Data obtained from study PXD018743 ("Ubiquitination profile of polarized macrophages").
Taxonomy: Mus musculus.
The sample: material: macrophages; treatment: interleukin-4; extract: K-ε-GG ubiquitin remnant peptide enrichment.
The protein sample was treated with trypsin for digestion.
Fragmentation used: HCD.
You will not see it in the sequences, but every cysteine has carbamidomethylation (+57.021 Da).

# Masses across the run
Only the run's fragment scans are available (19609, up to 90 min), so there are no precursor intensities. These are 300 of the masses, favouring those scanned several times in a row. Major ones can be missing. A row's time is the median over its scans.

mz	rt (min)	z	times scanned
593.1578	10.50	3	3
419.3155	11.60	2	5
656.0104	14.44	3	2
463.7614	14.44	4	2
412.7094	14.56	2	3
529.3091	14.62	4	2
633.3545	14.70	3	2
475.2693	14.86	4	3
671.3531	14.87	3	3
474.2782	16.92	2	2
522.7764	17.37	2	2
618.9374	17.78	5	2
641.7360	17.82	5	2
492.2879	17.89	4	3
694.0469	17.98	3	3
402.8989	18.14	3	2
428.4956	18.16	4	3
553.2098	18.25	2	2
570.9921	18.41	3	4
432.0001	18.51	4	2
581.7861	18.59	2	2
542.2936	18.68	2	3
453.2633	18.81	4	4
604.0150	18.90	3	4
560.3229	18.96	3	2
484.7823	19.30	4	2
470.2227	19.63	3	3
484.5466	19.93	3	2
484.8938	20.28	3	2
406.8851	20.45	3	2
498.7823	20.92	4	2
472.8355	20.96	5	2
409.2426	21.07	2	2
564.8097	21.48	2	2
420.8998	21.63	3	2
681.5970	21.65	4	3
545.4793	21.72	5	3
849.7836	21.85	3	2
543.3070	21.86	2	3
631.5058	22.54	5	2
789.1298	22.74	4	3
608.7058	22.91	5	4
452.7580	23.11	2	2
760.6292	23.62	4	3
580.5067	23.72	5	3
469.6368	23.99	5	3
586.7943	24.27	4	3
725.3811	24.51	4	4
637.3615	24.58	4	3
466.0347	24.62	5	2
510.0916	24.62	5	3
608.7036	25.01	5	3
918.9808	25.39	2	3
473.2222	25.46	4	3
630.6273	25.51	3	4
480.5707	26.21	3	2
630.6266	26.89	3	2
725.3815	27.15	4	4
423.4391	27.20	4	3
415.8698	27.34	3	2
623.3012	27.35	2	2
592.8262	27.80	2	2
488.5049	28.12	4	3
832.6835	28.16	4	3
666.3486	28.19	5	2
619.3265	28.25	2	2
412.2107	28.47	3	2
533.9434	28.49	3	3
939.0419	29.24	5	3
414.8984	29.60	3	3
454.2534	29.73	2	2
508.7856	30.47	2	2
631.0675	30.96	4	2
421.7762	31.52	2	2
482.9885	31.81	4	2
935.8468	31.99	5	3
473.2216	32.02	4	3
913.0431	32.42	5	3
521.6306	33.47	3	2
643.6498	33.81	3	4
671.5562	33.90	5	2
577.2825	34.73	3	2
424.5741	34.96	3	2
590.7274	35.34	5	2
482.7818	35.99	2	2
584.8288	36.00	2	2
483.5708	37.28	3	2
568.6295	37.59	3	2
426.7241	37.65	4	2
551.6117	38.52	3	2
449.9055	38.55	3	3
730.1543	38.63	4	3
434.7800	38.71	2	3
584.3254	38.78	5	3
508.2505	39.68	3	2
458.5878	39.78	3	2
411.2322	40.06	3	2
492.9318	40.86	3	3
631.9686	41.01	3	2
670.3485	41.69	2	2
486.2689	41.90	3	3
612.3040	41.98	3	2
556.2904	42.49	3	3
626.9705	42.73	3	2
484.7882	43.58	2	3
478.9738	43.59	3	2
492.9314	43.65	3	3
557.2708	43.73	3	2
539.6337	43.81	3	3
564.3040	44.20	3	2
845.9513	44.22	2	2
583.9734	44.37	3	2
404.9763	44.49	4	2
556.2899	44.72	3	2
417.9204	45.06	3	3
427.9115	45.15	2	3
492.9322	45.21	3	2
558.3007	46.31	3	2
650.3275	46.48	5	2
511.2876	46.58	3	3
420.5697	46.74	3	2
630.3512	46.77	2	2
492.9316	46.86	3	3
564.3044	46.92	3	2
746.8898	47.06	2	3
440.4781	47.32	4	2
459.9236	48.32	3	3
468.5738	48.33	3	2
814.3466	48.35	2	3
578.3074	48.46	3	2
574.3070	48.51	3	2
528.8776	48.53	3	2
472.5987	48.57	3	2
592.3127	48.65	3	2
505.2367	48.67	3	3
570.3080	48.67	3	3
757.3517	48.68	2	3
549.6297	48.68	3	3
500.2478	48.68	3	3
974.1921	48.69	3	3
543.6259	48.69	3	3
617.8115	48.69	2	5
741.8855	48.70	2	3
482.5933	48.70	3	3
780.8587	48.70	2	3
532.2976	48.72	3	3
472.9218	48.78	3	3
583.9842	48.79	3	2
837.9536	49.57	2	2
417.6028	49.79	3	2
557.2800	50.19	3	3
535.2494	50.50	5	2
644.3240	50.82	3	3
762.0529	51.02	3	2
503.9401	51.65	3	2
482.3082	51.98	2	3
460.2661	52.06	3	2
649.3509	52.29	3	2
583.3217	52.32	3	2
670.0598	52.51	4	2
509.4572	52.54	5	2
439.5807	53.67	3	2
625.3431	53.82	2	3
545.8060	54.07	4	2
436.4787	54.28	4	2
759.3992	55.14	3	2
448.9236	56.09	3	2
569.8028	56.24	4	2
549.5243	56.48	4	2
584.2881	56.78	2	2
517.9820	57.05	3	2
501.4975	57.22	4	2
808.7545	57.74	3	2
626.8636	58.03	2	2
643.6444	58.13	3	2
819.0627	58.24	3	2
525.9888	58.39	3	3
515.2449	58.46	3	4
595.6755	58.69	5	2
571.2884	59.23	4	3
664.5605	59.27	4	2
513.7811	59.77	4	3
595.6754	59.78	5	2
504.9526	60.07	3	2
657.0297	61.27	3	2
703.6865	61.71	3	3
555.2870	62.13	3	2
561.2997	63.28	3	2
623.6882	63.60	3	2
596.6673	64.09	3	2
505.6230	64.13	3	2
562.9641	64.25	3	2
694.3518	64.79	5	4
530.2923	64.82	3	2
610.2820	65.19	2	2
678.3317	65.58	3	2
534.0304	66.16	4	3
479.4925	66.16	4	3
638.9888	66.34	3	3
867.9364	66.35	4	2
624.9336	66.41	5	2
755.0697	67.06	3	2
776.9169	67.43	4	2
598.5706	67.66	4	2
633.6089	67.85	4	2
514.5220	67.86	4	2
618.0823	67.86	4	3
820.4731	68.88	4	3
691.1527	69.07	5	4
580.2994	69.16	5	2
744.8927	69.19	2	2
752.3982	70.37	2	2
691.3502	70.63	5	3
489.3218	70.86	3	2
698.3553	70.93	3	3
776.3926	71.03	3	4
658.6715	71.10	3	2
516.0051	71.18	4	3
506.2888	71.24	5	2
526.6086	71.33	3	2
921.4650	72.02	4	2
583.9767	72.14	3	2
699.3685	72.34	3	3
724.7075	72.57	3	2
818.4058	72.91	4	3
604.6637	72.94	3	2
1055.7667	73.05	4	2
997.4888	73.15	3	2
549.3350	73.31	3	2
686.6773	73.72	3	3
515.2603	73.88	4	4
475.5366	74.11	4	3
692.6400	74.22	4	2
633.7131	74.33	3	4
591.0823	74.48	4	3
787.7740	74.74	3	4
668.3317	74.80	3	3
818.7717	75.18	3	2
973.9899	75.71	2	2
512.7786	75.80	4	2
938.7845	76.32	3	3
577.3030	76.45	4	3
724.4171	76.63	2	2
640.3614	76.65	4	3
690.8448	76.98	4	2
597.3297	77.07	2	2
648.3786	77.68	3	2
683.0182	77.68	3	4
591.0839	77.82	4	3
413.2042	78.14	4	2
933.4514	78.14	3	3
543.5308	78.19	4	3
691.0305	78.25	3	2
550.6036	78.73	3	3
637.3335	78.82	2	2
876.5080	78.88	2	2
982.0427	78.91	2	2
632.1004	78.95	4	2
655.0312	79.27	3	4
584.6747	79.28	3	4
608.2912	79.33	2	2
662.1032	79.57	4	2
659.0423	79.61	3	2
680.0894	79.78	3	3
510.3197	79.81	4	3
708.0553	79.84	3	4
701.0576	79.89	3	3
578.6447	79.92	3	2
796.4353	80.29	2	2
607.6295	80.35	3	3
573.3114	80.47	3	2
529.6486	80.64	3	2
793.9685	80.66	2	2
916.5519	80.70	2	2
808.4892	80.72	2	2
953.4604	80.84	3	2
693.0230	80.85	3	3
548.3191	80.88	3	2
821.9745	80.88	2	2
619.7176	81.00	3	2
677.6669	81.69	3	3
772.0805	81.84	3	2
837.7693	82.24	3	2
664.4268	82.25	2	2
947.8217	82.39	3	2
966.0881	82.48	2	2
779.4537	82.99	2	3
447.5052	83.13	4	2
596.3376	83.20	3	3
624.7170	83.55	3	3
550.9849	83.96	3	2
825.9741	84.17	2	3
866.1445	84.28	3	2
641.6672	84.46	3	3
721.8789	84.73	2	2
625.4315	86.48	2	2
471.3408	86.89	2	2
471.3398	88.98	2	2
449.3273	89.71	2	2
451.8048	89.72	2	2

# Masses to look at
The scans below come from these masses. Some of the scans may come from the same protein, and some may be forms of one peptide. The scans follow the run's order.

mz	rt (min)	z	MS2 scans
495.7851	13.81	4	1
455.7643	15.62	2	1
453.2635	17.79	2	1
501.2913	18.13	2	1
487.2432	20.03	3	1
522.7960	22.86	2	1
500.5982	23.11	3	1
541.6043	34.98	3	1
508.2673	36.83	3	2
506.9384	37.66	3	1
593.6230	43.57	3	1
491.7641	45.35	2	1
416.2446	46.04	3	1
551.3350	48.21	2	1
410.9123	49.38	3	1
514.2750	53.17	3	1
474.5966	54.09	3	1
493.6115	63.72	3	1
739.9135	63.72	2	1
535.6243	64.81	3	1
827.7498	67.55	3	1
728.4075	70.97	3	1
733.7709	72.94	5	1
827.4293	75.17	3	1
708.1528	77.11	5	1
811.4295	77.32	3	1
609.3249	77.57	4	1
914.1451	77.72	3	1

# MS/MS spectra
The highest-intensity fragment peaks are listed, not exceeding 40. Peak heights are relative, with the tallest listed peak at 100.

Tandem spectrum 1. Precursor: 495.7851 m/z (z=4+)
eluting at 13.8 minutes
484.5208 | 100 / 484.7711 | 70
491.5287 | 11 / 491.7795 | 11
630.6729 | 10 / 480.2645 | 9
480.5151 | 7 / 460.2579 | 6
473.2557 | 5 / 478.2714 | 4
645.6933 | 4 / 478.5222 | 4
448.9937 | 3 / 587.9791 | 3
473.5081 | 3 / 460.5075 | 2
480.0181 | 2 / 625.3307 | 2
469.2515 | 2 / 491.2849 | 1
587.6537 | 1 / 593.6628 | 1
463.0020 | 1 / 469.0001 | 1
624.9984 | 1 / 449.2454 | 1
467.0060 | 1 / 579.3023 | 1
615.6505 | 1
Peak labels: nothing assigned
Leading candidate: unassigned

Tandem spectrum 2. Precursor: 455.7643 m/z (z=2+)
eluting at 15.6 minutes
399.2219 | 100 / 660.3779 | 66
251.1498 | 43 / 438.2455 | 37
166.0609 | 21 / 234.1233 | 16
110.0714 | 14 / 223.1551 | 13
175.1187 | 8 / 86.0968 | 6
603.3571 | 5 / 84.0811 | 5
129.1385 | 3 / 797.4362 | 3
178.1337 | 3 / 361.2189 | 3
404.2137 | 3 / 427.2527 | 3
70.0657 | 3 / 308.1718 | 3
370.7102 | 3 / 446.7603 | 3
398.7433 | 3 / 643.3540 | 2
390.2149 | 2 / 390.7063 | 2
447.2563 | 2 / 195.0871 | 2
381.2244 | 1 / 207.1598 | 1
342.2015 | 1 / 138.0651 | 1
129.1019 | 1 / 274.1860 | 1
Peak labels: 175.1187 y(1) +R | 274.1860 y(2) +V | 361.2189 y(3) +S | 603.3571 y(4) +K[+114.0429] | 660.3779 y(5) +G | 797.4362 y(6) +H | 399.2219 y(6)++ | 251.1498 b(2) +LH | 308.1718 b(3) +G | 643.3540 y(5)-NH3 | 390.2149 y(6)-H2O++ | 390.7063 y(6)-NH3++ | 223.1551 a(2) | 446.7603 precursor-H2O++ | 195.0871 internal-HG | 86.0968 imm(L/I) | 110.0714 imm(H)
Leading candidate: LHGK[+114.0429]SVR (confidence 99%)

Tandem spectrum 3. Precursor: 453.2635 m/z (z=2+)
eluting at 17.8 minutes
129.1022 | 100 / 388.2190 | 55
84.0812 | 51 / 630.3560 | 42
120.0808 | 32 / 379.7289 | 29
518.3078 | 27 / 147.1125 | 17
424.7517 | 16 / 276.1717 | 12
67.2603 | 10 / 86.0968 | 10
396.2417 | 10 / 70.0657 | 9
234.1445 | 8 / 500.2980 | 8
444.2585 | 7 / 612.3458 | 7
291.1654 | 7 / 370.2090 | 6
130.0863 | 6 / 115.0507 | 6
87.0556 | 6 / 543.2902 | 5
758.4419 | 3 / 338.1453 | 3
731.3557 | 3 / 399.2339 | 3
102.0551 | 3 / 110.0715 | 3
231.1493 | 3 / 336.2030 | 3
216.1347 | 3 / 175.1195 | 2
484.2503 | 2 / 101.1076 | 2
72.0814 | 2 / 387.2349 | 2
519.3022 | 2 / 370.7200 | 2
Peak labels: 147.1125 y(1) +K | 234.1445 y(2) +S | 291.1654 y(3) +G | 388.2190 y(4) +P | 630.3560 y(5) +K[+114.0429] | 379.7289 y(6)++ +K | 276.1717 b(2) +FK | 518.3078 b(3) +K[+114.0429] | 129.1022 y(1)-H2O | 130.0863 y(1)-NH3 | 216.1347 y(2)-H2O | 370.2090 y(4)-H2O | 612.3458 y(5)-H2O | 370.7200 y(6)-H2O++ | 500.2980 b(3)-H2O | 444.2585 precursor-H2O++ | 484.2503 internal-K[+114.0429]PGS | 70.0657 imm(P) | 84.0812 imm(K-NH3) | 101.1076 imm(K) | 120.0808 imm(F)
Leading candidate: FKK[+114.0429]PGSK (confidence 99%)

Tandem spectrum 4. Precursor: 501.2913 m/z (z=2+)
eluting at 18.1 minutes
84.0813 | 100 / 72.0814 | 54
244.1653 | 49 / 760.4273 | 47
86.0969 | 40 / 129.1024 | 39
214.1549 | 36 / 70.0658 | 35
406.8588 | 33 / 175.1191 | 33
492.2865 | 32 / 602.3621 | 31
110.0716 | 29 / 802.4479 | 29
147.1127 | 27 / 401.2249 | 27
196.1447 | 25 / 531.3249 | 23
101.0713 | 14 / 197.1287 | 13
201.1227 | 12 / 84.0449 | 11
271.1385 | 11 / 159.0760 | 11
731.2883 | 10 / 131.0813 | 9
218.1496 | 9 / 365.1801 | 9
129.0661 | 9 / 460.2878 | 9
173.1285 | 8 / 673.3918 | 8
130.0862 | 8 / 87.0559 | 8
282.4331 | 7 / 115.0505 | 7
Peak labels: 147.1127 y(1) +K | 218.1496 y(2) +A | 460.2878 y(3) +K[+114.0429] | 531.3249 y(4) +A | 602.3621 y(5) +A | 760.4273 y(7) +SA | 129.1024 y(1)-H2O | 130.0862 y(1)-NH3 | 201.1227 y(2)-NH3 | 101.0713 a(1) | 214.1549 a(2) | 492.2865 precursor-H2O++ | 84.0449 imm(Q-NH3) | 84.0813 imm(K-NH3) | 86.0969 imm(L/I)
Leading candidate: QLSAAAK[+114.0429]AK (confidence 99%)

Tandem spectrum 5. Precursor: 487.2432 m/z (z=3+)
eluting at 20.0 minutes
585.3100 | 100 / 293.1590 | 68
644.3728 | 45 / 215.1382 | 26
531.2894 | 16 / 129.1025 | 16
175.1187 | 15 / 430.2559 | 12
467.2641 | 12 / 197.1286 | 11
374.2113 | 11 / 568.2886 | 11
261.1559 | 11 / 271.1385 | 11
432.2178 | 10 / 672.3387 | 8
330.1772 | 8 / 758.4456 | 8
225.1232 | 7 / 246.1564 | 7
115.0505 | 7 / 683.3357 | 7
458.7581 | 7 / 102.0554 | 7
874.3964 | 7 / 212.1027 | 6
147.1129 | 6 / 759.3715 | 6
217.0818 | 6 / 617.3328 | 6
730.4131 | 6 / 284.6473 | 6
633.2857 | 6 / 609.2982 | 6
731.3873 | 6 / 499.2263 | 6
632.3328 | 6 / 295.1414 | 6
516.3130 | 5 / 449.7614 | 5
Peak labels: 175.1187 y(1) +R | 246.1564 y(2) +A | 374.2113 y(3) +Q | 585.3100 y(5) +PN | 293.1590 y(5)++ | 672.3387 y(6) +S | 759.3715 y(7) +S | 874.3964 y(8) +D | 609.2982 y(10)++ +K[+114.0429]T | 568.2886 y(5)-NH3 | 284.6473 y(5)-NH3++ | 225.1232 b(2)-H2O | 467.2641 b(3)-H2O | 683.3357 b(5)-H2O | 102.0554 a(1) | 215.1382 a(2) | 212.1027 internal-PN | 217.0818 internal-TD
Leading candidate: ELK[+114.0429]TDSSPNQAR (confidence 99%)

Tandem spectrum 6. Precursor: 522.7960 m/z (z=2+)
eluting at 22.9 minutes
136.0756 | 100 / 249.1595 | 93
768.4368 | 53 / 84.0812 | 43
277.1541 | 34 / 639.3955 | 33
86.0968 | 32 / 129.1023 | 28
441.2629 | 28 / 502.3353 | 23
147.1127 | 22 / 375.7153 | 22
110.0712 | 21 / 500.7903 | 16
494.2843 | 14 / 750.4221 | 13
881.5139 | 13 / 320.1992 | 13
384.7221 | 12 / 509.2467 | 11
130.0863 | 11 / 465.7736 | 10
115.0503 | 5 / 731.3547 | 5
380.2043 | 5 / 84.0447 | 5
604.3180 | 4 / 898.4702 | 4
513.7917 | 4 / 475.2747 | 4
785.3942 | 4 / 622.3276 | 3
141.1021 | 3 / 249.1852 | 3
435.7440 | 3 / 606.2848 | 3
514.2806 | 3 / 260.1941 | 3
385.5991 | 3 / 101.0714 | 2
Peak labels: 147.1127 y(1) +K | 260.1941 y(2) +L | 502.3353 y(3) +K[+114.0429] | 639.3955 y(4) +H | 320.1992 y(4)++ | 768.4368 y(5) +E | 384.7221 y(5)++ | 881.5139 y(6) +L | 441.2629 y(6)++ | 277.1541 b(2) +YL | 785.3942 b(5) +EHK[+114.0429] | 898.4702 b(6) +L | 129.1023 y(1)-H2O | 130.0863 y(1)-NH3 | 750.4221 y(5)-H2O | 375.7153 y(5)-H2O++ | 249.1595 a(2) | 513.7917 precursor-H2O++ | 514.2806 precursor-NH3++ | 380.2043 internal-HK[+114.0429] | 509.2467 internal-EHK[+114.0429] | 622.3276 internal-LEHK[+114.0429] | 84.0447 imm(E-H2O) | 84.0812 imm(K-NH3) | 86.0968 imm(L/I) | 110.0712 imm(H) | 136.0756 imm(Y)
Leading candidate: YLEHK[+114.0429]LK (confidence 99%)

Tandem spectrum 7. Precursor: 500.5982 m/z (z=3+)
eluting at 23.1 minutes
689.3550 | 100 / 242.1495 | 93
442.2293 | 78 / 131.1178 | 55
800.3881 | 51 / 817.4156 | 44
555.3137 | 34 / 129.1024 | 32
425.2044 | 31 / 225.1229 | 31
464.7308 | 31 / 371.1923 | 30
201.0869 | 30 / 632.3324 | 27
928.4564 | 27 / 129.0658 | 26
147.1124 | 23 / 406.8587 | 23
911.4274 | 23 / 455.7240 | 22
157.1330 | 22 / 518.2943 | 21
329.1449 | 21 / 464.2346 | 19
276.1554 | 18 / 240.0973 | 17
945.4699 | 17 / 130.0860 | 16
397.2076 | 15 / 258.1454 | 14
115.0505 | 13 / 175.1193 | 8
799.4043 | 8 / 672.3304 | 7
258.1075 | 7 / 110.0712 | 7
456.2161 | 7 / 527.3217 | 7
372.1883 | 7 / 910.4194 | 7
Peak labels: 147.1124 y(1) +K | 276.1554 y(2) +E | 518.2943 y(3) +K[+114.0429] | 632.3324 y(4) +N | 689.3550 y(5) +G | 817.4156 y(6) +Q | 945.4699 y(7) +Q | 242.1495 b(2) +LQ | 371.1923 b(3) +E | 442.2293 b(4) +A | 555.3137 b(5) +I | 129.1024 y(1)-H2O | 130.0860 y(1)-NH3 | 258.1454 y(2)-H2O | 672.3304 y(5)-NH3 | 799.4043 y(6)-H2O | 800.3881 y(6)-NH3 | 928.4564 y(7)-NH3 | 464.2346 y(7)-H2O++ | 464.7308 y(7)-NH3++ | 225.1229 b(2)-NH3 | 425.2044 b(4)-NH3 | 527.3217 a(5) | 201.0869 internal-EA | 240.0973 internal-QE-H2O | 258.1075 internal-QE | 329.1449 internal-QEA | 372.1883 internal-K[+114.0429]E
Leading candidate: LQEAIQQGNK[+114.0429]EK (confidence 99%)

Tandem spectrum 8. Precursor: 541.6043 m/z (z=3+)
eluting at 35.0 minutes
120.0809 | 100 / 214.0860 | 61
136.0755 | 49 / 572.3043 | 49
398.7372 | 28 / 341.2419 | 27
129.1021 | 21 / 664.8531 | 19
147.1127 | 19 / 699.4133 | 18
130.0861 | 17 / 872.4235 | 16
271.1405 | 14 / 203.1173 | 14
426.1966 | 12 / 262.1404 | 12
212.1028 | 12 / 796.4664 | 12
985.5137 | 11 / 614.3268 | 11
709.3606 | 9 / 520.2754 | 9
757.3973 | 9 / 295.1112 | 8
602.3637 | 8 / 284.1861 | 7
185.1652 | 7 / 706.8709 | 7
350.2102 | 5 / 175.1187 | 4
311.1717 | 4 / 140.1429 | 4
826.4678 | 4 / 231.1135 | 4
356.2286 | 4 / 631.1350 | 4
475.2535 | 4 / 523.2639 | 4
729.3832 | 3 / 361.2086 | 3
Peak labels: 147.1127 y(1) +K | 262.1404 y(2) +D | 361.2086 y(3) +V | 475.2535 y(4) +N | 572.3043 y(5) +P | 709.3606 y(6) +H | 872.4235 y(7) +Y | 985.5137 y(8) +I | 614.3268 y(9)++ +K[+114.0429] | 664.8531 y(10)++ +T | 295.1112 b(2) +FM[+15.9949] | 129.1021 y(1)-H2O | 130.0861 y(1)-NH3 | 231.1135 b(2)-CH4SO | 520.2754 precursor-CH4SO+++ | 212.1028 internal-PN | 311.1717 internal-PNV | 356.2286 internal-K[+114.0429]I | 426.1966 internal-PNVD | 120.0809 imm(F) | 136.0755 imm(Y)
Leading candidate: FM[+15.9949]TK[+114.0429]IYHPNVDK (confidence 99%)

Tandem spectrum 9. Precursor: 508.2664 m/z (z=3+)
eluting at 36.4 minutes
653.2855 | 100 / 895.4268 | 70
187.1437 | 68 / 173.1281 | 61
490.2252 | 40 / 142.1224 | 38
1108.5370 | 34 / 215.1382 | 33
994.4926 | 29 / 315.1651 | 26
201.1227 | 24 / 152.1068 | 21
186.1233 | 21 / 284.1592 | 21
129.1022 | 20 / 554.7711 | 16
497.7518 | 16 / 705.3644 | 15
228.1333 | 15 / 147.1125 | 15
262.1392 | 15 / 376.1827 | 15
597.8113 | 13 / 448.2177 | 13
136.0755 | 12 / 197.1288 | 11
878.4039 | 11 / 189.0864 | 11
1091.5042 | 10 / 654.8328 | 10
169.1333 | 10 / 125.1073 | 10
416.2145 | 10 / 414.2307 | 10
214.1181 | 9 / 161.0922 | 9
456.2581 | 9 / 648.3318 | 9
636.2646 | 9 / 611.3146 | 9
Peak labels: 147.1125 y(1) +K | 262.1392 y(2) +D | 376.1827 y(3) +N | 490.2252 y(4) +N | 653.2855 y(5) +Y | 895.4268 y(6) +K[+114.0429] | 448.2177 y(6)++ | 994.4926 y(7) +V | 497.7518 y(7)++ | 1108.5370 y(8) +N | 554.7711 y(8)++ | 611.3146 y(9)++ +L | 654.8328 y(10)++ +S | 215.1382 b(2) +LT | 129.1022 y(1)-H2O | 636.2646 y(5)-NH3 | 878.4039 y(6)-NH3 | 1091.5042 y(8)-NH3 | 197.1288 b(2)-H2O | 284.1592 b(3)-H2O | 187.1437 a(2) | 161.0922 internal-TS-CO | 173.1281 internal-SL-CO | 186.1233 internal-NV-CO | 189.0864 internal-TS | 201.1227 internal-SL | 214.1181 internal-NV | 228.1333 internal-LN | 315.1651 internal-SLN | 416.2145 internal-TSLN | 456.2581 internal-NVK[+114.0429] | 136.0755 imm(Y)
Leading candidate: LTSLNVK[+114.0429]YNNDK (confidence 99%)

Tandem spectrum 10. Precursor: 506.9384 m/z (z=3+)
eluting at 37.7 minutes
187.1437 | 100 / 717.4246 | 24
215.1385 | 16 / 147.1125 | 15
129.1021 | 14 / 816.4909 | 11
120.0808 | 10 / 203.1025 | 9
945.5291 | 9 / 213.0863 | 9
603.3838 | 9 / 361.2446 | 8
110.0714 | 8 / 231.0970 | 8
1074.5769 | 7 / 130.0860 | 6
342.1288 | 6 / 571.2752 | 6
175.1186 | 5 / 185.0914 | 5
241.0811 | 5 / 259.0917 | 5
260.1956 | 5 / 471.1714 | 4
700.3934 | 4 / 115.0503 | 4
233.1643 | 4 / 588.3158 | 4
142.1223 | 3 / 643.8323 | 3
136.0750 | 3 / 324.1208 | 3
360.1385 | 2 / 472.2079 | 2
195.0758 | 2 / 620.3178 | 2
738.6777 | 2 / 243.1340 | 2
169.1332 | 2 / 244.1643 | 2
Peak labels: 147.1125 y(1) +K | 260.1956 y(2) +L | 361.2446 y(3) +T | 603.3838 y(4) +K[+114.0429] | 717.4246 y(5) +N | 816.4909 y(6) +V | 945.5291 y(7) +E | 1074.5769 y(8) +E | 588.3158 y(9)++ +T | 215.1385 b(2) +TI | 129.1021 y(1)-H2O | 130.0860 y(1)-NH3 | 700.3934 y(5)-NH3 | 643.8323 y(10)-H2O++ | 571.2752 b(9)-NH3++ | 187.1437 a(2) | 203.1025 internal-ET-CO | 213.0863 internal-ET-H2O | 231.0970 internal-ET | 241.0811 internal-EE-H2O | 243.1340 internal-IE | 259.0917 internal-EE | 342.1288 internal-ETE-H2O | 360.1385 internal-ETE
Leading candidate: TIETEEVNK[+114.0429]TLK (confidence 99%)

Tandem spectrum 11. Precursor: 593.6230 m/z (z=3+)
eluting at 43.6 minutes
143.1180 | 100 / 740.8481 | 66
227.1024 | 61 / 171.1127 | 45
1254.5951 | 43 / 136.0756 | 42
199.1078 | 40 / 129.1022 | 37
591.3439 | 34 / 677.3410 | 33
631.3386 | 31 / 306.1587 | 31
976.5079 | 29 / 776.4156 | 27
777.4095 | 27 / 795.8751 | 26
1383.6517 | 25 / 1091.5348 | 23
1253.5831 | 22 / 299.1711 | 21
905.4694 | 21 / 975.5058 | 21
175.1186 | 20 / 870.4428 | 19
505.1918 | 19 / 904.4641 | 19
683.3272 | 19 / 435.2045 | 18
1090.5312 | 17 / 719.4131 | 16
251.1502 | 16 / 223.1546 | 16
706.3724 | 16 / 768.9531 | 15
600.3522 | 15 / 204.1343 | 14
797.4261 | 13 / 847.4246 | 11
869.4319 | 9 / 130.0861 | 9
Peak labels: 175.1186 y(1) +R | 306.1587 y(2) +M | 435.2045 y(3) +E | 677.3410 y(4) +K[+114.0429] | 776.4156 y(5) +V | 904.4641 y(6) +Q | 975.5058 y(7) +A | 1090.5312 y(8) +D | 1253.5831 y(9) +Y | 171.1127 b(2) +GL | 299.1711 b(3) +Q | 795.8751 y(12)-NH3++ | 143.1180 a(2) | 199.1078 internal-PE-CO | 227.1024 internal-PE | 505.1918 internal-PEYD | 136.0756 imm(Y) | 905.4694 y(6) iso1 | 976.5079 y(7) iso1 | 1091.5348 y(8) iso1 | 1254.5951 y(9) iso1
Leading candidate: GLQPEYDAQVK[+114.0429]EMR selected as M+1 (confidence 99%)

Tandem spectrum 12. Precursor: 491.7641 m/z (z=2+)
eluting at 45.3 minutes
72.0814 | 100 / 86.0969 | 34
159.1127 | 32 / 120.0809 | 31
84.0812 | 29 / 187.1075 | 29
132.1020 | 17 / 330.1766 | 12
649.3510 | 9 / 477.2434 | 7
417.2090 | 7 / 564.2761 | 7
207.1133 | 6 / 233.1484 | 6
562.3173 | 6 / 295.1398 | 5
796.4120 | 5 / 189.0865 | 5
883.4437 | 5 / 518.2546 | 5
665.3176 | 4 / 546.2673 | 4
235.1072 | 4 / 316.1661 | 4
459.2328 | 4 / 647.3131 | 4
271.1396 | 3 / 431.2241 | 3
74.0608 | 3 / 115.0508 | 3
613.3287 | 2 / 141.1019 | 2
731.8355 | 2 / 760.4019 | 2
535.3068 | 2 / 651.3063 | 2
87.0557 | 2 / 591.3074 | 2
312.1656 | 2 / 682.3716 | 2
Peak labels: 132.1020 y(1) +I | 233.1484 y(2) +T | 562.3173 y(4) +K[+114.0429]S | 649.3510 y(5) +S | 796.4120 y(6) +F | 883.4437 y(7) +S | 187.1075 b(2) +VS | 316.1661 b(3)-H2O | 417.2090 b(7)-H2O++ | 159.1127 a(2) | 189.0865 internal-ST | 207.1133 internal-SF-CO | 235.1072 internal-SF | 312.1656 internal-SK[+114.0429]-H2O | 330.1766 internal-SK[+114.0429] | 431.2241 internal-K[+114.0429]ST | 459.2328 internal-FSK[+114.0429]-H2O | 477.2434 internal-FSK[+114.0429] | 518.2546 internal-SK[+114.0429]ST | 564.2761 internal-SFSK[+114.0429] | 72.0814 imm(V) | 74.0608 imm(T) | 86.0969 imm(L/I) | 120.0809 imm(F)
Leading candidate: VSFSK[+114.0429]STI (confidence 99%)

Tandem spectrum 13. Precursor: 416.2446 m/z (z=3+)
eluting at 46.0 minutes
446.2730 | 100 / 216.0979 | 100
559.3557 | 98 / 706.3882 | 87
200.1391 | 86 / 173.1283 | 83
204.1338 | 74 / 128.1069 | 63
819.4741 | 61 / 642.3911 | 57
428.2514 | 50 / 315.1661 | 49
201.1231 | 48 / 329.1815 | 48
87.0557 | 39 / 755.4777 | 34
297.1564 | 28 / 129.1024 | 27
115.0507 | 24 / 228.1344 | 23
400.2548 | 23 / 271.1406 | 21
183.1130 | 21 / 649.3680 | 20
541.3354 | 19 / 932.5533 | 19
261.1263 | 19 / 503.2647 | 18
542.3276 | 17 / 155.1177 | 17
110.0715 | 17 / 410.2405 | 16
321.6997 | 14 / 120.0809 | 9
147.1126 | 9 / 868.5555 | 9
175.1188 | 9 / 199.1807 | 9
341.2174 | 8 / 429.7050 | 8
Peak labels: 147.1126 y(1) +K | 204.1338 y(2) +G | 446.2730 y(3) +K[+114.0429] | 559.3557 y(4) +L | 706.3882 y(5) +M[+15.9949] | 819.4741 y(6) +L | 410.2405 y(6)++ | 932.5533 y(7) +L | 201.1231 b(2) +VT | 315.1661 b(3) +N | 428.2514 b(4) +L | 541.3354 b(5) +L | 129.1024 y(1)-H2O | 542.3276 y(4)-NH3 | 642.3911 y(5)-CH4SO | 755.4777 y(6)-CH4SO | 868.5555 y(7)-CH4SO | 183.1130 b(2)-H2O | 297.1564 b(3)-H2O | 173.1283 a(2) | 400.2548 a(4) | 200.1391 internal-NL-CO | 216.0979 internal-TN | 228.1344 internal-NL | 261.1263 internal-LM[+15.9949] | 329.1815 internal-TNL | 341.2174 internal-NLL | 503.2647 internal-M[+15.9949]LK[+114.0429] | 87.0557 imm(N)
Leading candidate: VTNLLM[+15.9949]LK[+114.0429]GK (confidence 80%) or VTNILM[+15.9949]LK[+114.0429]GK (confidence 15%)
Mass alone cannot separate the I and L versions.

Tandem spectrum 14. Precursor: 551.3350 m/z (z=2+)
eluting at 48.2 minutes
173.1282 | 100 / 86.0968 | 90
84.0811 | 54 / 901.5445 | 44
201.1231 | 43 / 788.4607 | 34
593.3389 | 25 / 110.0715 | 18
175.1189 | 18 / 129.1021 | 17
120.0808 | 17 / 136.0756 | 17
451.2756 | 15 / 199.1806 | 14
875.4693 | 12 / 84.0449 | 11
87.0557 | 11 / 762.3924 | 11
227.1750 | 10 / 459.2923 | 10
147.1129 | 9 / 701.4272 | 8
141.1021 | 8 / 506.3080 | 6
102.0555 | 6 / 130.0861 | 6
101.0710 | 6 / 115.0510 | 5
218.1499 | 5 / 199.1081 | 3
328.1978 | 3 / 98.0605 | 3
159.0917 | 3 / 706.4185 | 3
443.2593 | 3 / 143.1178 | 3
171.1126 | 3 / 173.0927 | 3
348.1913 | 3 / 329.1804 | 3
Peak labels: 147.1129 y(1) +K | 218.1499 y(2) +A | 459.2923 y(4) +LQ | 701.4272 y(5) +K[+114.0429] | 788.4607 y(6) +S | 901.5445 y(7) +L | 451.2756 y(7)++ | 201.1231 b(2) +SI | 129.1021 y(1)-H2O | 130.0861 y(1)-NH3 | 328.1978 y(3)-H2O | 329.1804 y(3)-NH3 | 173.1282 a(2) | 199.1806 internal-IL-CO | 227.1750 internal-IL | 443.2593 internal-LSK[+114.0429] | 84.0449 imm(Q-NH3) | 84.0811 imm(K-NH3) | 86.0968 imm(L/I) | 101.0710 imm(Q)
Leading candidate: SILSK[+114.0429]LQAK (confidence 99%)

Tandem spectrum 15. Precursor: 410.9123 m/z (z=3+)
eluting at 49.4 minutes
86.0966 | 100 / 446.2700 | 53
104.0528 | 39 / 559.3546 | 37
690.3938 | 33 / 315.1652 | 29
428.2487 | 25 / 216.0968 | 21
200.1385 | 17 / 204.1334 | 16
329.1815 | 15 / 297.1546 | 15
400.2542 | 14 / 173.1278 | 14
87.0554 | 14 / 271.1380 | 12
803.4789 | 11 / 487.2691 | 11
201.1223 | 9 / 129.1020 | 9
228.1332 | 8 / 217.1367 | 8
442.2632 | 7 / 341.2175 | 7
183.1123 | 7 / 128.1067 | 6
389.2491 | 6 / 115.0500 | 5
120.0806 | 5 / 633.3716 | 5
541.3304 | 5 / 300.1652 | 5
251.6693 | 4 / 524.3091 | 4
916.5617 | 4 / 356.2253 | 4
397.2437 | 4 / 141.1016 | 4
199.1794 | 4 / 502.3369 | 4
Peak labels: 204.1334 y(2) +GK | 446.2700 y(3) +K[+114.0429] | 559.3546 y(4) +L | 690.3938 y(5) +M | 803.4789 y(6) +L | 916.5617 y(7) +L | 201.1223 b(2) +VT | 315.1652 b(3) +N | 428.2487 b(4) +L | 541.3304 b(5) +L | 129.1020 y(1)-H2O | 183.1123 b(2)-H2O | 297.1546 b(3)-H2O | 524.3091 b(5)-NH3 | 173.1278 a(2) | 400.2542 a(4) | 200.1385 internal-NL-CO | 216.0968 internal-TN | 228.1332 internal-NL | 300.1652 internal-K[+114.0429]G | 329.1815 internal-TNL | 341.2175 internal-NLL | 356.2253 internal-LK[+114.0429] | 442.2632 internal-TNLL | 487.2691 internal-MLK[+114.0429] | 86.0966 imm(L/I) | 87.0554 imm(N) | 104.0528 imm(M)
Leading candidate: VTNLLMLK[+114.0429]GK (confidence 80%) or VTNILMLK[+114.0429]GK (confidence 15%)
Mass alone cannot separate the I and L versions.

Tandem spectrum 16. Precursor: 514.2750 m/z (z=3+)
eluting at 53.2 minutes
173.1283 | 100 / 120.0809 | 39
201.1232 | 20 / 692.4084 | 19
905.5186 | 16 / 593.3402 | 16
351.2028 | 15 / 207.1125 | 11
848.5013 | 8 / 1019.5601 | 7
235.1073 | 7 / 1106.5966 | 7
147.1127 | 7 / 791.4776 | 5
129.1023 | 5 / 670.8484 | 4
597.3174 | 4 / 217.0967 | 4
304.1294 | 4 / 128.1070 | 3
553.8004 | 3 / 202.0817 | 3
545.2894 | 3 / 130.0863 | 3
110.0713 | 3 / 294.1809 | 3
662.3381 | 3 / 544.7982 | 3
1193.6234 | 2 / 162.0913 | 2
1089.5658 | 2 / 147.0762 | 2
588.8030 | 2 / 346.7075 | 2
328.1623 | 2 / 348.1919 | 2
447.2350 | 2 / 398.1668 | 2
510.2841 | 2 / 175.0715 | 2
Peak labels: 147.1127 y(1) +K | 294.1809 y(2) +F | 351.2028 y(3) +G | 593.3402 y(4) +K[+114.0429] | 692.4084 y(5) +V | 346.7075 y(5)++ | 791.4776 y(6) +V | 848.5013 y(7) +G | 905.5186 y(8) +G | 1019.5601 y(9) +N | 510.2841 y(9)++ | 1106.5966 y(10) +S | 553.8004 y(10)++ | 1193.6234 y(11) +S | 597.3174 y(11)++ | 670.8484 y(12)++ +F | 201.1232 b(2) +SL | 348.1919 b(3) +F | 129.1023 y(1)-H2O | 130.0863 y(1)-NH3 | 1089.5658 y(10)-NH3 | 544.7982 y(10)-H2O++ | 545.2894 y(10)-NH3++ | 588.8030 y(11)-NH3++ | 662.3381 y(12)-NH3++ | 173.1283 a(2) | 147.0762 internal-SS-CO | 175.0715 internal-SS | 202.0817 internal-SN | 207.1125 internal-FS-CO | 217.0967 internal-FS-H2O | 235.1073 internal-FS | 328.1623 internal-NGGV | 447.2350 internal-K[+114.0429]GF | 120.0809 imm(F)
Leading candidate: SLFSSNGGVVK[+114.0429]GFK (confidence 99%)

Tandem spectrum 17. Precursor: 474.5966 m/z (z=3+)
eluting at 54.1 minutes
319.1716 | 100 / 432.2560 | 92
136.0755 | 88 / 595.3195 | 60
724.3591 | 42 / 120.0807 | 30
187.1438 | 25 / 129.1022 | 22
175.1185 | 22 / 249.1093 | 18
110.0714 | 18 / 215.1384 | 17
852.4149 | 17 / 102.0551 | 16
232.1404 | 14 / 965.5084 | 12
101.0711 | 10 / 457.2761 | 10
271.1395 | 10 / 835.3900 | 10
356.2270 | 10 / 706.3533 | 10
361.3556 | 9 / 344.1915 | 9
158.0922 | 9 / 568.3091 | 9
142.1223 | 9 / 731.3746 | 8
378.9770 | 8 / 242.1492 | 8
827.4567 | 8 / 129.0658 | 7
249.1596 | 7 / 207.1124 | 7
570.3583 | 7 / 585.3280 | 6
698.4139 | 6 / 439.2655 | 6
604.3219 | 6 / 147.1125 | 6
Peak labels: 175.1185 y(1) +R | 232.1404 y(2) +G | 319.1716 y(3) +S | 432.2560 y(4) +L | 595.3195 y(5) +Y | 724.3591 y(6) +E | 852.4149 y(7) +Q | 965.5084 y(8) +L | 604.3219 y(9)++ +K[+114.0429] | 215.1384 b(2) +IT | 457.2761 b(3) +K[+114.0429] | 570.3583 b(4) +L | 698.4139 b(5) +Q | 827.4567 b(6) +E | 158.0922 y(1)-NH3 | 706.3533 y(6)-H2O | 835.3900 y(7)-NH3 | 439.2655 b(3)-H2O | 187.1438 a(2) | 242.1492 internal-LQ | 344.1915 internal-TK[+114.0429] | 356.2270 internal-K[+114.0429]L | 101.0711 imm(Q) | 102.0551 imm(E) | 136.0755 imm(Y)
Leading candidate: ITK[+114.0429]LQEYLSGR (confidence 99%)

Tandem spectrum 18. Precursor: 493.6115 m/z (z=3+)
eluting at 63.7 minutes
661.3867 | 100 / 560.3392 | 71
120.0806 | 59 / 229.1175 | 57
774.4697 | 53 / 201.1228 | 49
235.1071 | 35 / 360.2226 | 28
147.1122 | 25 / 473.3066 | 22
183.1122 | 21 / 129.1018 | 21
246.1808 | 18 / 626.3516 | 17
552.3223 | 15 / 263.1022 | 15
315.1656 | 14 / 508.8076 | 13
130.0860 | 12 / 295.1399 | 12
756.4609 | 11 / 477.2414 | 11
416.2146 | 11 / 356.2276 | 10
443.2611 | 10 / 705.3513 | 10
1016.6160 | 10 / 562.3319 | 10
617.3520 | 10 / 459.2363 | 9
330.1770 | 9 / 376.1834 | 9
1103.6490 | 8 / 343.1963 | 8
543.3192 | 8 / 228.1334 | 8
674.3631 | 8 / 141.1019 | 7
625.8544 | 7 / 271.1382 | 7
Peak labels: 147.1122 y(1) +K | 246.1808 y(2) +V | 360.2226 y(3) +N | 473.3066 y(4) +L | 560.3392 y(5) +S | 661.3867 y(6) +T | 774.4697 y(7) +L | 1016.6160 y(8) +K[+114.0429] | 508.8076 y(8)++ | 1103.6490 y(9) +S | 552.3223 y(9)++ | 625.8544 y(10)++ +F | 229.1175 b(2) +ID | 376.1834 b(3) +F | 705.3513 b(5) +SK[+114.0429] | 129.1018 y(1)-H2O | 130.0860 y(1)-NH3 | 343.1963 y(3)-NH3 | 756.4609 y(7)-H2O | 674.3631 y(11)-H2O++ | 201.1228 a(2) | 228.1334 internal-LN | 235.1071 internal-FS | 263.1022 internal-DF | 315.1656 internal-SLN | 330.1770 internal-SK[+114.0429] | 356.2276 internal-K[+114.0429]L | 416.2146 internal-TSLN | 443.2611 internal-SK[+114.0429]L | 459.2363 internal-FSK[+114.0429]-H2O | 477.2414 internal-FSK[+114.0429] | 120.0806 imm(F)
Leading candidate: IDFSK[+114.0429]LTSLNVK (confidence 99%)

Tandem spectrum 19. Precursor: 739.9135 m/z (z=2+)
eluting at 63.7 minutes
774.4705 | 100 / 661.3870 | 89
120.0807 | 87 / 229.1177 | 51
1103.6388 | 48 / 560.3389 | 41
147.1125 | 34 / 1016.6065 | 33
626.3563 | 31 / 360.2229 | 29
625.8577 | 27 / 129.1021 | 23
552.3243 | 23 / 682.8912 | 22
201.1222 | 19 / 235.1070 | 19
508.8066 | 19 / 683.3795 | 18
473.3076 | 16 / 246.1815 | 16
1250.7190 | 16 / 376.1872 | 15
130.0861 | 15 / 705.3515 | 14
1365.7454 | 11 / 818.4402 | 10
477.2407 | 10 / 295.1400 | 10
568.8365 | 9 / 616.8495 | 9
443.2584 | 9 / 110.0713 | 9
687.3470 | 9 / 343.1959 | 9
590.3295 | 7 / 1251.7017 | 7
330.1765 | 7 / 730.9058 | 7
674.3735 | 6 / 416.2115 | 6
The same neutral mass as scan 18, in a different charge state and at about the same time. Recurring here: that scan's y(5), y(6), y(7), y(8), y(8)++, y(9), y(9)++ and y(10)++.
Peak labels: 147.1125 y(1) +K | 246.1815 y(2) +V | 360.2229 y(3) +N | 473.3076 y(4) +L | 560.3389 y(5) +S | 661.3870 y(6) +T | 774.4705 y(7) +L | 1016.6065 y(8) +K[+114.0429] | 508.8066 y(8)++ | 1103.6388 y(9) +S | 552.3243 y(9)++ | 1250.7190 y(10) +F | 625.8577 y(10)++ | 1365.7454 y(11) +D | 229.1177 b(2) +ID | 376.1872 b(3) +F | 705.3515 b(5) +SK[+114.0429] | 818.4402 b(6) +L | 129.1021 y(1)-H2O | 130.0861 y(1)-NH3 | 343.1959 y(3)-NH3 | 616.8495 y(10)-H2O++ | 687.3470 b(5)-H2O | 201.1222 a(2) | 730.9058 precursor-H2O++ | 235.1070 internal-FS | 330.1765 internal-SK[+114.0429] | 416.2115 internal-TSLN | 443.2584 internal-SK[+114.0429]L | 590.3295 internal-FSK[+114.0429]L | 120.0807 imm(F) | 626.3563 y(10)++ iso1
Leading candidate: IDFSK[+114.0429]LTSLNVK (confidence 99%)

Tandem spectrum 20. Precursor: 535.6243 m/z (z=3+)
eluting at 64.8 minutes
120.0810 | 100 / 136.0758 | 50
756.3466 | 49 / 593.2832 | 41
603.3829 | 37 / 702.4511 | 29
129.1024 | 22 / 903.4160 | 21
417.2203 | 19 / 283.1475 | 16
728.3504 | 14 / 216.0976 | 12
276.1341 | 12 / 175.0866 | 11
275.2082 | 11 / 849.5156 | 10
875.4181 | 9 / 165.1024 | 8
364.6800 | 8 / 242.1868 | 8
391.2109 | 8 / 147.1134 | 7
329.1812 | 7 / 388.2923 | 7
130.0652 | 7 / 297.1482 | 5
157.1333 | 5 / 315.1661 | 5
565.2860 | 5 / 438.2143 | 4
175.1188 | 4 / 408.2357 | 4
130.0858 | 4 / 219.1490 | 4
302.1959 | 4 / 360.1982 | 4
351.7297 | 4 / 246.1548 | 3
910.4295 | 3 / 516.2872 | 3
Peak labels: 175.1188 y(1) +R | 360.1982 y(3) +GQ | 417.2203 y(4) +G | 516.2872 y(5) +V | 242.1868 b(2) +KI | 120.0810 imm(F)
Leading candidate: KIPFK[+114.0429]M[+15.9949]VDVGGQR (confidence 55%) or something else (confidence 45%)

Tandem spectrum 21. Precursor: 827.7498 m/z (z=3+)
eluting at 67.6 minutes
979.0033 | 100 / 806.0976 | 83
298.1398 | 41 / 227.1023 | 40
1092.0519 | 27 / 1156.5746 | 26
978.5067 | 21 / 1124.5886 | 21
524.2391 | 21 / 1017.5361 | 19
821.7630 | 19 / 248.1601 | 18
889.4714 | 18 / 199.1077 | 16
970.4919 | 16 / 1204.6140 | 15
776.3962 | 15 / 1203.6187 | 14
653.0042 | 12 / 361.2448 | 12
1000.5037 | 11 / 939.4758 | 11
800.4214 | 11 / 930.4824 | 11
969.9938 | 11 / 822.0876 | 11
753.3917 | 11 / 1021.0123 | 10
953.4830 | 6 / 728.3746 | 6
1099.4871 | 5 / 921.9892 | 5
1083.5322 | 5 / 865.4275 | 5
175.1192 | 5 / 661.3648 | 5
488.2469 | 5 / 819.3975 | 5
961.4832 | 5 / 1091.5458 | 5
Peak labels: 248.1601 y(2) +TK | 361.2448 y(3) +L | 661.3648 y(5) +NW | 776.3962 y(6) +D | 889.4714 y(7) +L | 1017.5361 y(8) +Q | 1203.6187 y(9) +W | 978.5067 y(15)++ | 1091.5458 y(17)++ +PE | 1204.6140 y(19)++ +PE | 298.1398 b(3) +APE | 524.2391 b(5) +PE | 819.3975 b(8) +PPT | 1000.5037 y(8)-NH3 | 969.9938 y(15)-NH3++ | 753.3917 internal-PPTTNK[+114.0429] | 970.4919 y(15)-NH3++ iso1 | 979.0033 y(15)++ iso1 | 1092.0519 y(17)++ iso1
Leading candidate: APEPEPPTTNK[+114.0429]WQLDNWLTK selected as M+2 (confidence 98%)

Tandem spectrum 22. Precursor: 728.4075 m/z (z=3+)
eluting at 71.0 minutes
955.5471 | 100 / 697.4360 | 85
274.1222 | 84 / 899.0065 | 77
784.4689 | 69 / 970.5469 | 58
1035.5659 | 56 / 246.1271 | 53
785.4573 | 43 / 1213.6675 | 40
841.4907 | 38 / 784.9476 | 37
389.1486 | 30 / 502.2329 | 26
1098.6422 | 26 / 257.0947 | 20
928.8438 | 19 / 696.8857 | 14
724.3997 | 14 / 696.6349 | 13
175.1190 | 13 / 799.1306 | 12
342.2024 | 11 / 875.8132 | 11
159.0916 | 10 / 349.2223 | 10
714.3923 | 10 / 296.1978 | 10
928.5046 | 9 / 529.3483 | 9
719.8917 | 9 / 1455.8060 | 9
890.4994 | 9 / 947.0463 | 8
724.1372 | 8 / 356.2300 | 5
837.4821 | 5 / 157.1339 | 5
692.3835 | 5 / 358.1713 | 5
Peak labels: 175.1190 y(1) +R | 529.3483 y(4) +LQI | 697.4360 y(6) +PA | 349.2223 y(6)++ | 784.4689 y(7) +S | 1098.6422 y(9) +KW | 1455.8060 y(11) +K[+114.0429]D | 784.9476 y(12)++ +L | 841.4907 y(13)++ +I | 899.0065 y(14)++ +D | 955.5471 y(15)++ +L | 1035.5659 y(16)++ +C | 274.1222 b(2) +IC | 502.2329 b(4) +LD | 970.5469 b(7) +ILK[+114.0429] | 1213.6675 b(9) +DK | 719.8917 y(11)-NH3++ | 890.4994 y(14)-NH3++ | 246.1271 a(2) | 342.2024 internal-LDI | 356.2300 internal-LK[+114.0429] | 358.1713 internal-K[+114.0429]D | 389.1486 internal-CLD | 159.0916 imm(W)
Leading candidate: ICLDILK[+114.0429]DKWSPALQIR (confidence 98%)

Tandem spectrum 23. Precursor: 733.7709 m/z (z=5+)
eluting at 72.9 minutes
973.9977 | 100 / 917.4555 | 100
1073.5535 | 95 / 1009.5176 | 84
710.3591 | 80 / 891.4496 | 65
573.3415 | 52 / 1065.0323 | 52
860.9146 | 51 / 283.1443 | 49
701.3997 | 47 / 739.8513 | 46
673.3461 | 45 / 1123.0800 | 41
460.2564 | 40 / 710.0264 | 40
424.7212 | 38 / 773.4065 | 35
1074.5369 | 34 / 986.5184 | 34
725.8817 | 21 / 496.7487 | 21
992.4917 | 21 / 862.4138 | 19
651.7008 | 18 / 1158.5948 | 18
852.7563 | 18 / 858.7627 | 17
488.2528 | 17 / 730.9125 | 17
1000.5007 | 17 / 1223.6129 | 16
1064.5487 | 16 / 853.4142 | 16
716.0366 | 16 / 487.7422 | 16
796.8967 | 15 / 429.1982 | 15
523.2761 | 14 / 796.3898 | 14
Peak labels: 739.8513 y(12)++ | 796.3898 y(13)++ +L | 860.9146 y(14)++ +E | 917.4555 y(15)++ +I | 973.9977 y(16)++ +L | 1009.5176 y(17)++ +A | 673.3461 y(17)+++ | 1073.5535 y(18)++ +Q | 716.0366 y(18)+++ | 1123.0800 y(19)++ +V | 1158.5948 y(20)++ +A | 858.7627 y(22)+++ +EE | 460.2564 b(4) | 573.3415 b(5) +I | 701.3997 b(6) +Q | 424.7212 b(7)++ +M[+15.9949] | 992.4917 b(9) +GS | 496.7487 b(9)++ | 1064.5487 y(18)-H2O++ | 1065.0323 y(18)-NH3++ | 487.7422 b(9)-H2O++ | 1074.5369 b(10)-NH3 | 429.1982 internal-VEEA | 796.8967 y(13)++ iso1
Leading candidate: KM[+15.9949]ALIQM[+15.9949]GSVEEAVQALIELHNHDLGENHHLR (confidence 99%)

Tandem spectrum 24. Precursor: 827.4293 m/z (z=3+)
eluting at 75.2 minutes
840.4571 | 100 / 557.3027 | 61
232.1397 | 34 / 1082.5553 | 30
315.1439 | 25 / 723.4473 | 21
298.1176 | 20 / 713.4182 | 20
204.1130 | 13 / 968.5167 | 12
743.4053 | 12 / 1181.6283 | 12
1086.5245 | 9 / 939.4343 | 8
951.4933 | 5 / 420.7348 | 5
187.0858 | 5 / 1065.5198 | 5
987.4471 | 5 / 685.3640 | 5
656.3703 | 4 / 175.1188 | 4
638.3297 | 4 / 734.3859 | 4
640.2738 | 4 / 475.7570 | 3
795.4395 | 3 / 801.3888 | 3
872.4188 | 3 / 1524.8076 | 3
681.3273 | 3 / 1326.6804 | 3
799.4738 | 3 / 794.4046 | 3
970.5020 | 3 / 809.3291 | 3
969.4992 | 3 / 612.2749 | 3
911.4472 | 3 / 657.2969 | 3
Peak labels: 175.1188 y(1) +R | 232.1397 y(2) +G | 557.3027 y(5) +PLD | 656.3703 y(6) +V | 743.4053 y(7) +S | 840.4571 y(8) +P | 420.7348 y(8)++ | 968.5167 y(9) +Q | 1082.5553 y(10) +N | 1181.6283 y(11) +V | 1524.8076 y(13) +TK[+114.0429] | 315.1439 b(2) +WQ | 657.2969 b(5) +LDN | 951.4933 y(9)-NH3 | 475.7570 y(9)-H2O++ | 1065.5198 y(10)-NH3 | 298.1176 b(2)-NH3 | 640.2738 b(5)-NH3 | 939.4343 b(7)-NH3
Leading candidate: WQLDNWLTK[+114.0429]VNQPSVPLDGR (confidence 99%)

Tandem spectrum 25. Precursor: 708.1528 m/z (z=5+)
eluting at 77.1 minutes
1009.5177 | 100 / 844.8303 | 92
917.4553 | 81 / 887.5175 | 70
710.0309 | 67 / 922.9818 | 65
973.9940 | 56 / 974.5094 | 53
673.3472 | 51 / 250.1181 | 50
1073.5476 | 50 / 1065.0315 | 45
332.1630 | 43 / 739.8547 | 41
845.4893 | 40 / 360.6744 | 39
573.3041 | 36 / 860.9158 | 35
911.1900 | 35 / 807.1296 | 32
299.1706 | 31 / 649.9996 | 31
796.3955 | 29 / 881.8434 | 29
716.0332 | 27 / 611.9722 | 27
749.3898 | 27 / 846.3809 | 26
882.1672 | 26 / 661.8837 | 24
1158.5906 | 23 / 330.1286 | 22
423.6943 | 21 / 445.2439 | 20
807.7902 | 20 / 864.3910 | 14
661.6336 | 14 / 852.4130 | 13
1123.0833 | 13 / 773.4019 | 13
Compared with scan 23, the neutral mass is about 128.09 Da lighter. The peaks in common include that scan's y(15)++, y(16)++, y(17)++, y(17)+++, y(18)++, y(18)+++, y(19)++ and y(20)++. Shifted by that mass: scan 23's b(4) to 332.1630 (b(3) here), b(5) to 445.2439 (b(4) here), b(6) to 573.3041 (b(5) here), b(9) to 864.3910 (b(8) here).
Peak labels: 739.8547 y(12)++ | 796.3955 y(13)++ +L | 860.9158 y(14)++ +E | 917.4553 y(15)++ +I | 611.9722 y(15)+++ | 973.9940 y(16)++ +L | 1009.5177 y(17)++ +A | 673.3472 y(17)+++ | 1073.5476 y(18)++ +Q | 716.0332 y(18)+++ | 1123.0833 y(19)++ +V | 1158.5906 y(20)++ +A | 332.1630 b(3) +M[+15.9949]AL | 445.2439 b(4) +I | 573.3041 b(5) +Q | 864.3910 b(8) +M[+15.9949]GS | 1065.0315 y(18)-NH3++ | 846.3809 b(8)-H2O | 299.1706 internal-AVQ | 330.1286 internal-EEA
Leading candidate: M[+15.9949]ALIQM[+15.9949]GSVEEAVQALIELHNHDLGENHHLR (confidence 90%)

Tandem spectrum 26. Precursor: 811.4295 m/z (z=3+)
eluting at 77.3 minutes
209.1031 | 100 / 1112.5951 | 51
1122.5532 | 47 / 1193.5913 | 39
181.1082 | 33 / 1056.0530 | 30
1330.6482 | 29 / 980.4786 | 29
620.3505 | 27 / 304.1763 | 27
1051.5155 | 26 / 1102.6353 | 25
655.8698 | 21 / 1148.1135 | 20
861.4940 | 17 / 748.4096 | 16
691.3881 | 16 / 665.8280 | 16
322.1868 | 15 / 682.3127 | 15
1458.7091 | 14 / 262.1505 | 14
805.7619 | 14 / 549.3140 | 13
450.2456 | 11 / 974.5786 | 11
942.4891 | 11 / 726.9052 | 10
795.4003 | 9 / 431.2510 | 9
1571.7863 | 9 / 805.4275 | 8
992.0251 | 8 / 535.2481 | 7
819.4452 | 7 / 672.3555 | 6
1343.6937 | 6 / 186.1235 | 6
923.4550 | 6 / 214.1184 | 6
Peak labels: 262.1505 y(2) +SR | 535.2481 y(5) +SGE | 682.3127 y(6) +F | 795.4003 y(7) +I | 923.4550 y(8) +Q | 980.4786 y(9) +G | 1051.5155 y(10) +A | 1122.5532 y(11) +A | 1193.5913 y(12) +A | 1330.6482 y(13) +H | 665.8280 y(13)++ | 1458.7091 y(14) +Q | 1571.7863 y(15) +L | 942.4891 y(18)++ +AQL | 992.0251 y(19)++ +V | 1056.0530 y(21)++ +GA | 1112.5951 y(22)++ +L | 1148.1135 y(23)++ +A | 209.1031 b(2) +HA | 322.1868 b(3) +L | 450.2456 b(5) +GA | 549.3140 b(6) +V | 620.3505 b(7) +A | 748.4096 b(8) +Q | 861.4940 b(9) +L | 431.2510 b(9)++ | 974.5786 b(10) +L | 1102.6353 b(11) +Q | 655.8698 b(13)++ +HA | 691.3881 b(14)++ +A | 726.9052 b(15)++ +A | 819.4452 b(17)++ +GQ | 304.1763 b(3)-H2O | 181.1082 a(2) | 805.4275 precursor-H2O+++ | 805.7619 precursor-NH3+++ | 214.1184 internal-AAA
Leading candidate: HALGAVAQLLQHAAAGQIFSGESR (confidence 99%)

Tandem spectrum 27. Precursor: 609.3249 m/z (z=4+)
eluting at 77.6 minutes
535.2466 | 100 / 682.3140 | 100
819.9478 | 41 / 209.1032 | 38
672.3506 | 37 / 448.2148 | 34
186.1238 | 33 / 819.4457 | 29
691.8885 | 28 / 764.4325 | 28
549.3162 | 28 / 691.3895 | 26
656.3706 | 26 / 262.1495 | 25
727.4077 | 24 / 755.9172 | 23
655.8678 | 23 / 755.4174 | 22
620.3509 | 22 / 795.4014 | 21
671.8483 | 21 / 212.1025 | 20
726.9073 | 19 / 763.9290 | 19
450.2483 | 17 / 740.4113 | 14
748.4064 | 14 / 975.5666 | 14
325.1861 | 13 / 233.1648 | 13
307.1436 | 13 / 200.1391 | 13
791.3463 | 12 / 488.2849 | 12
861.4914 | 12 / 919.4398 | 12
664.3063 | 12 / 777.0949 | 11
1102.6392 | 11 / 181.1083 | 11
Peak labels: 262.1495 y(2) +SR | 448.2148 y(4) +GE | 535.2466 y(5) +S | 682.3140 y(6) +F | 795.4014 y(7) +I | 209.1032 b(2) +HA | 450.2483 b(5) +LGA | 549.3162 b(6) +V | 620.3509 b(7) +A | 748.4064 b(8) +Q | 861.4914 b(9) +L | 1102.6392 b(11) +LQ | 655.8678 b(13)++ +HA | 691.3895 b(14)++ +A | 726.9073 b(15)++ +A | 755.4174 b(16)++ +G | 819.4457 b(17)++ +Q | 664.3063 y(6)-H2O | 181.1083 a(2) | 656.3706 b(13)++ iso1 | 691.8885 b(14)++ iso1 | 727.4077 b(15)++ iso1 | 755.9172 b(16)++ iso1 | 819.9478 b(17)++ iso1
Leading candidate: HALGAVAQLLQHAAAGQIFSGESR selected as M+2 (confidence 98%)

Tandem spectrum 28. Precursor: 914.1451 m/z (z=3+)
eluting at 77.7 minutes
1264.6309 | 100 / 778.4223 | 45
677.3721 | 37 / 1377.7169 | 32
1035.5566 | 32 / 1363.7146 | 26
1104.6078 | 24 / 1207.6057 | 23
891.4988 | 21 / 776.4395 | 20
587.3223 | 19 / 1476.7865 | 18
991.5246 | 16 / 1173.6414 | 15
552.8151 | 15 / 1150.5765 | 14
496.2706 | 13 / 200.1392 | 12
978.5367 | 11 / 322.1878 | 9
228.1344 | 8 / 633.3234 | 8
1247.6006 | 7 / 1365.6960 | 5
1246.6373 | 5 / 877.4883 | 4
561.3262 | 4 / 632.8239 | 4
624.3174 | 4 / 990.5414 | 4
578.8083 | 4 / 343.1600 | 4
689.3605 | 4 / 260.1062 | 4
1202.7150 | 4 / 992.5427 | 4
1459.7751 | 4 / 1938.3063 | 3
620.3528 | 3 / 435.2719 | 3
Peak labels: 322.1878 y(2) +FR | 435.2719 y(3) +I | 620.3528 y(5) +AN | 677.3721 y(6) +G | 778.4223 y(7) +T | 891.4988 y(8) +L | 978.5367 y(9) +S | 1035.5566 y(10) +G | 1150.5765 y(11) +D | 1207.6057 y(12) +G | 1377.7169 y(14) +IG | 689.3605 y(14)++ | 228.1344 b(2) +NL | 776.4395 b(7) | 877.4883 b(8) +T | 991.5246 b(9) +N | 496.2706 b(9)++ | 1104.6078 b(10) +L | 552.8151 b(10)++ | 1264.6309 b(11) +C | 632.8239 b(11)++ | 1363.7146 b(12) +V | 1476.7865 b(13) +I | 1246.6373 b(11)-H2O | 1247.6006 b(11)-NH3 | 624.3174 b(11)-NH3++ | 1459.7751 b(13)-NH3 | 200.1392 a(2) | 260.1062 internal-CV | 343.1600 internal-IGGD
Leading candidate: NLLQHGITNLCVIGGDGSLTGANIFR (confidence 99%)

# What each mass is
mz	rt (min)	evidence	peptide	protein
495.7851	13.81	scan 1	unlabelled	-
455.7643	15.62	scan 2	LHGK[+114.0429]SVR	Ptbp1
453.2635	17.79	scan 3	FKK[+114.0429]PGSK	Ptbp1 (or a close relative)
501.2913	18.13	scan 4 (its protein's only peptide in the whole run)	QLSAAAK[+114.0429]AK	Fam193a (rests on one peptide)
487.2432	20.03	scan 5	ELK[+114.0429]TDSSPNQAR	Ptbp1
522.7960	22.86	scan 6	YLEHK[+114.0429]LK	Arhgap4
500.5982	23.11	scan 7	LQEAIQQGNK[+114.0429]EK	Arhgap4
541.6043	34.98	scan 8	FM[+15.9949]TK[+114.0429]IYHPNVDK	Ube2n
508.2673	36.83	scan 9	LTSLNVK[+114.0429]YNNDK	Ptbp1 (or a close relative)
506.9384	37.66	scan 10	TIETEEVNK[+114.0429]TLK	Arhgap4
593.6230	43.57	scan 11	GLQPEYDAQVK[+114.0429]EMR selected as M+1	Arhgap4
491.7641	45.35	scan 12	VSFSK[+114.0429]STI	Ptbp1 (or a close relative)
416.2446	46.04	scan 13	VTNLLM[+15.9949]LK[+114.0429]GK (I or L uncertain)	Ptbp1 (or a close relative)
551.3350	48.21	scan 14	SILSK[+114.0429]LQAK	Arhgap4
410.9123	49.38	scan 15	VTNLLMLK[+114.0429]GK (I or L uncertain)	Ptbp1 (or a close relative)
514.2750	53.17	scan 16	SLFSSNGGVVK[+114.0429]GFK	Ptbp1
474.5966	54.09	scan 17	ITK[+114.0429]LQEYLSGR	Arhgap4
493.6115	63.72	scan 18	IDFSK[+114.0429]LTSLNVK	Ptbp1 (or a close relative)
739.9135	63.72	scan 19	IDFSK[+114.0429]LTSLNVK	Ptbp1 (or a close relative)
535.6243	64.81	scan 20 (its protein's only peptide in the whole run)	KIPFK[+114.0429]M[+15.9949]VDVGGQR (uncertain)	Gna12, if the peptide is right (rests on one peptide)
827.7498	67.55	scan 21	APEPEPPTTNK[+114.0429]WQLDNWLTK selected as M+2	Aff1
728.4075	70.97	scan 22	ICLDILK[+114.0429]DKWSPALQIR	Ube2n
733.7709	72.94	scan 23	KM[+15.9949]ALIQM[+15.9949]GSVEEAVQALIELHNHDLGENHHLR	Ptbp1
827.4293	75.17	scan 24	WQLDNWLTK[+114.0429]VNQPSVPLDGR	Aff1
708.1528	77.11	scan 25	M[+15.9949]ALIQM[+15.9949]GSVEEAVQALIELHNHDLGENHHLR	Ptbp1
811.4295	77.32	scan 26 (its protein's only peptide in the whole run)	HALGAVAQLLQHAAAGQIFSGESR	Iqgap3 (rests on one peptide)
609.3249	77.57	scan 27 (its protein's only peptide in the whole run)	HALGAVAQLLQHAAAGQIFSGESR selected as M+2	Iqgap3 (rests on one peptide)
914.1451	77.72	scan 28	NLLQHGITNLCVIGGDGSLTGANIFR	Pfkl

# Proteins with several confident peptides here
- Scans 2, 3, 5, 9, 12, 13, 15, 16, 18, 19, 23 and 25: 10 peptides of Polypyrimidine tract-binding protein 1 (Ptbp1, P17225). These scans cover residues 84-93, 134-145, 254-270, 423-429, 462-468, 496-509 and 516-555 of its 555 residues. 5 of the peptides could also come from a close relative.
- Scans 6, 7, 10, 11, 14 and 17: 6 peptides of Rho GTPase activating protein 4 (Arhgap4, B1AUY3). These scans cover residues 12-25, 253-259, 394-405, 462-481 and 485-496 of its 965 residues.
- Scans 8 and 22: 2 peptides of Ubiquitin-conjugating enzyme E2 N (Ube2n, P61089). These scans cover residues 71-82 and 86-102 of its 152 residues.
- Scans 21 and 24: 2 peptides of AF4/FMR2 family member 1 (Aff1, O88573). These scans cover residues 489-519 of its 1216 residues.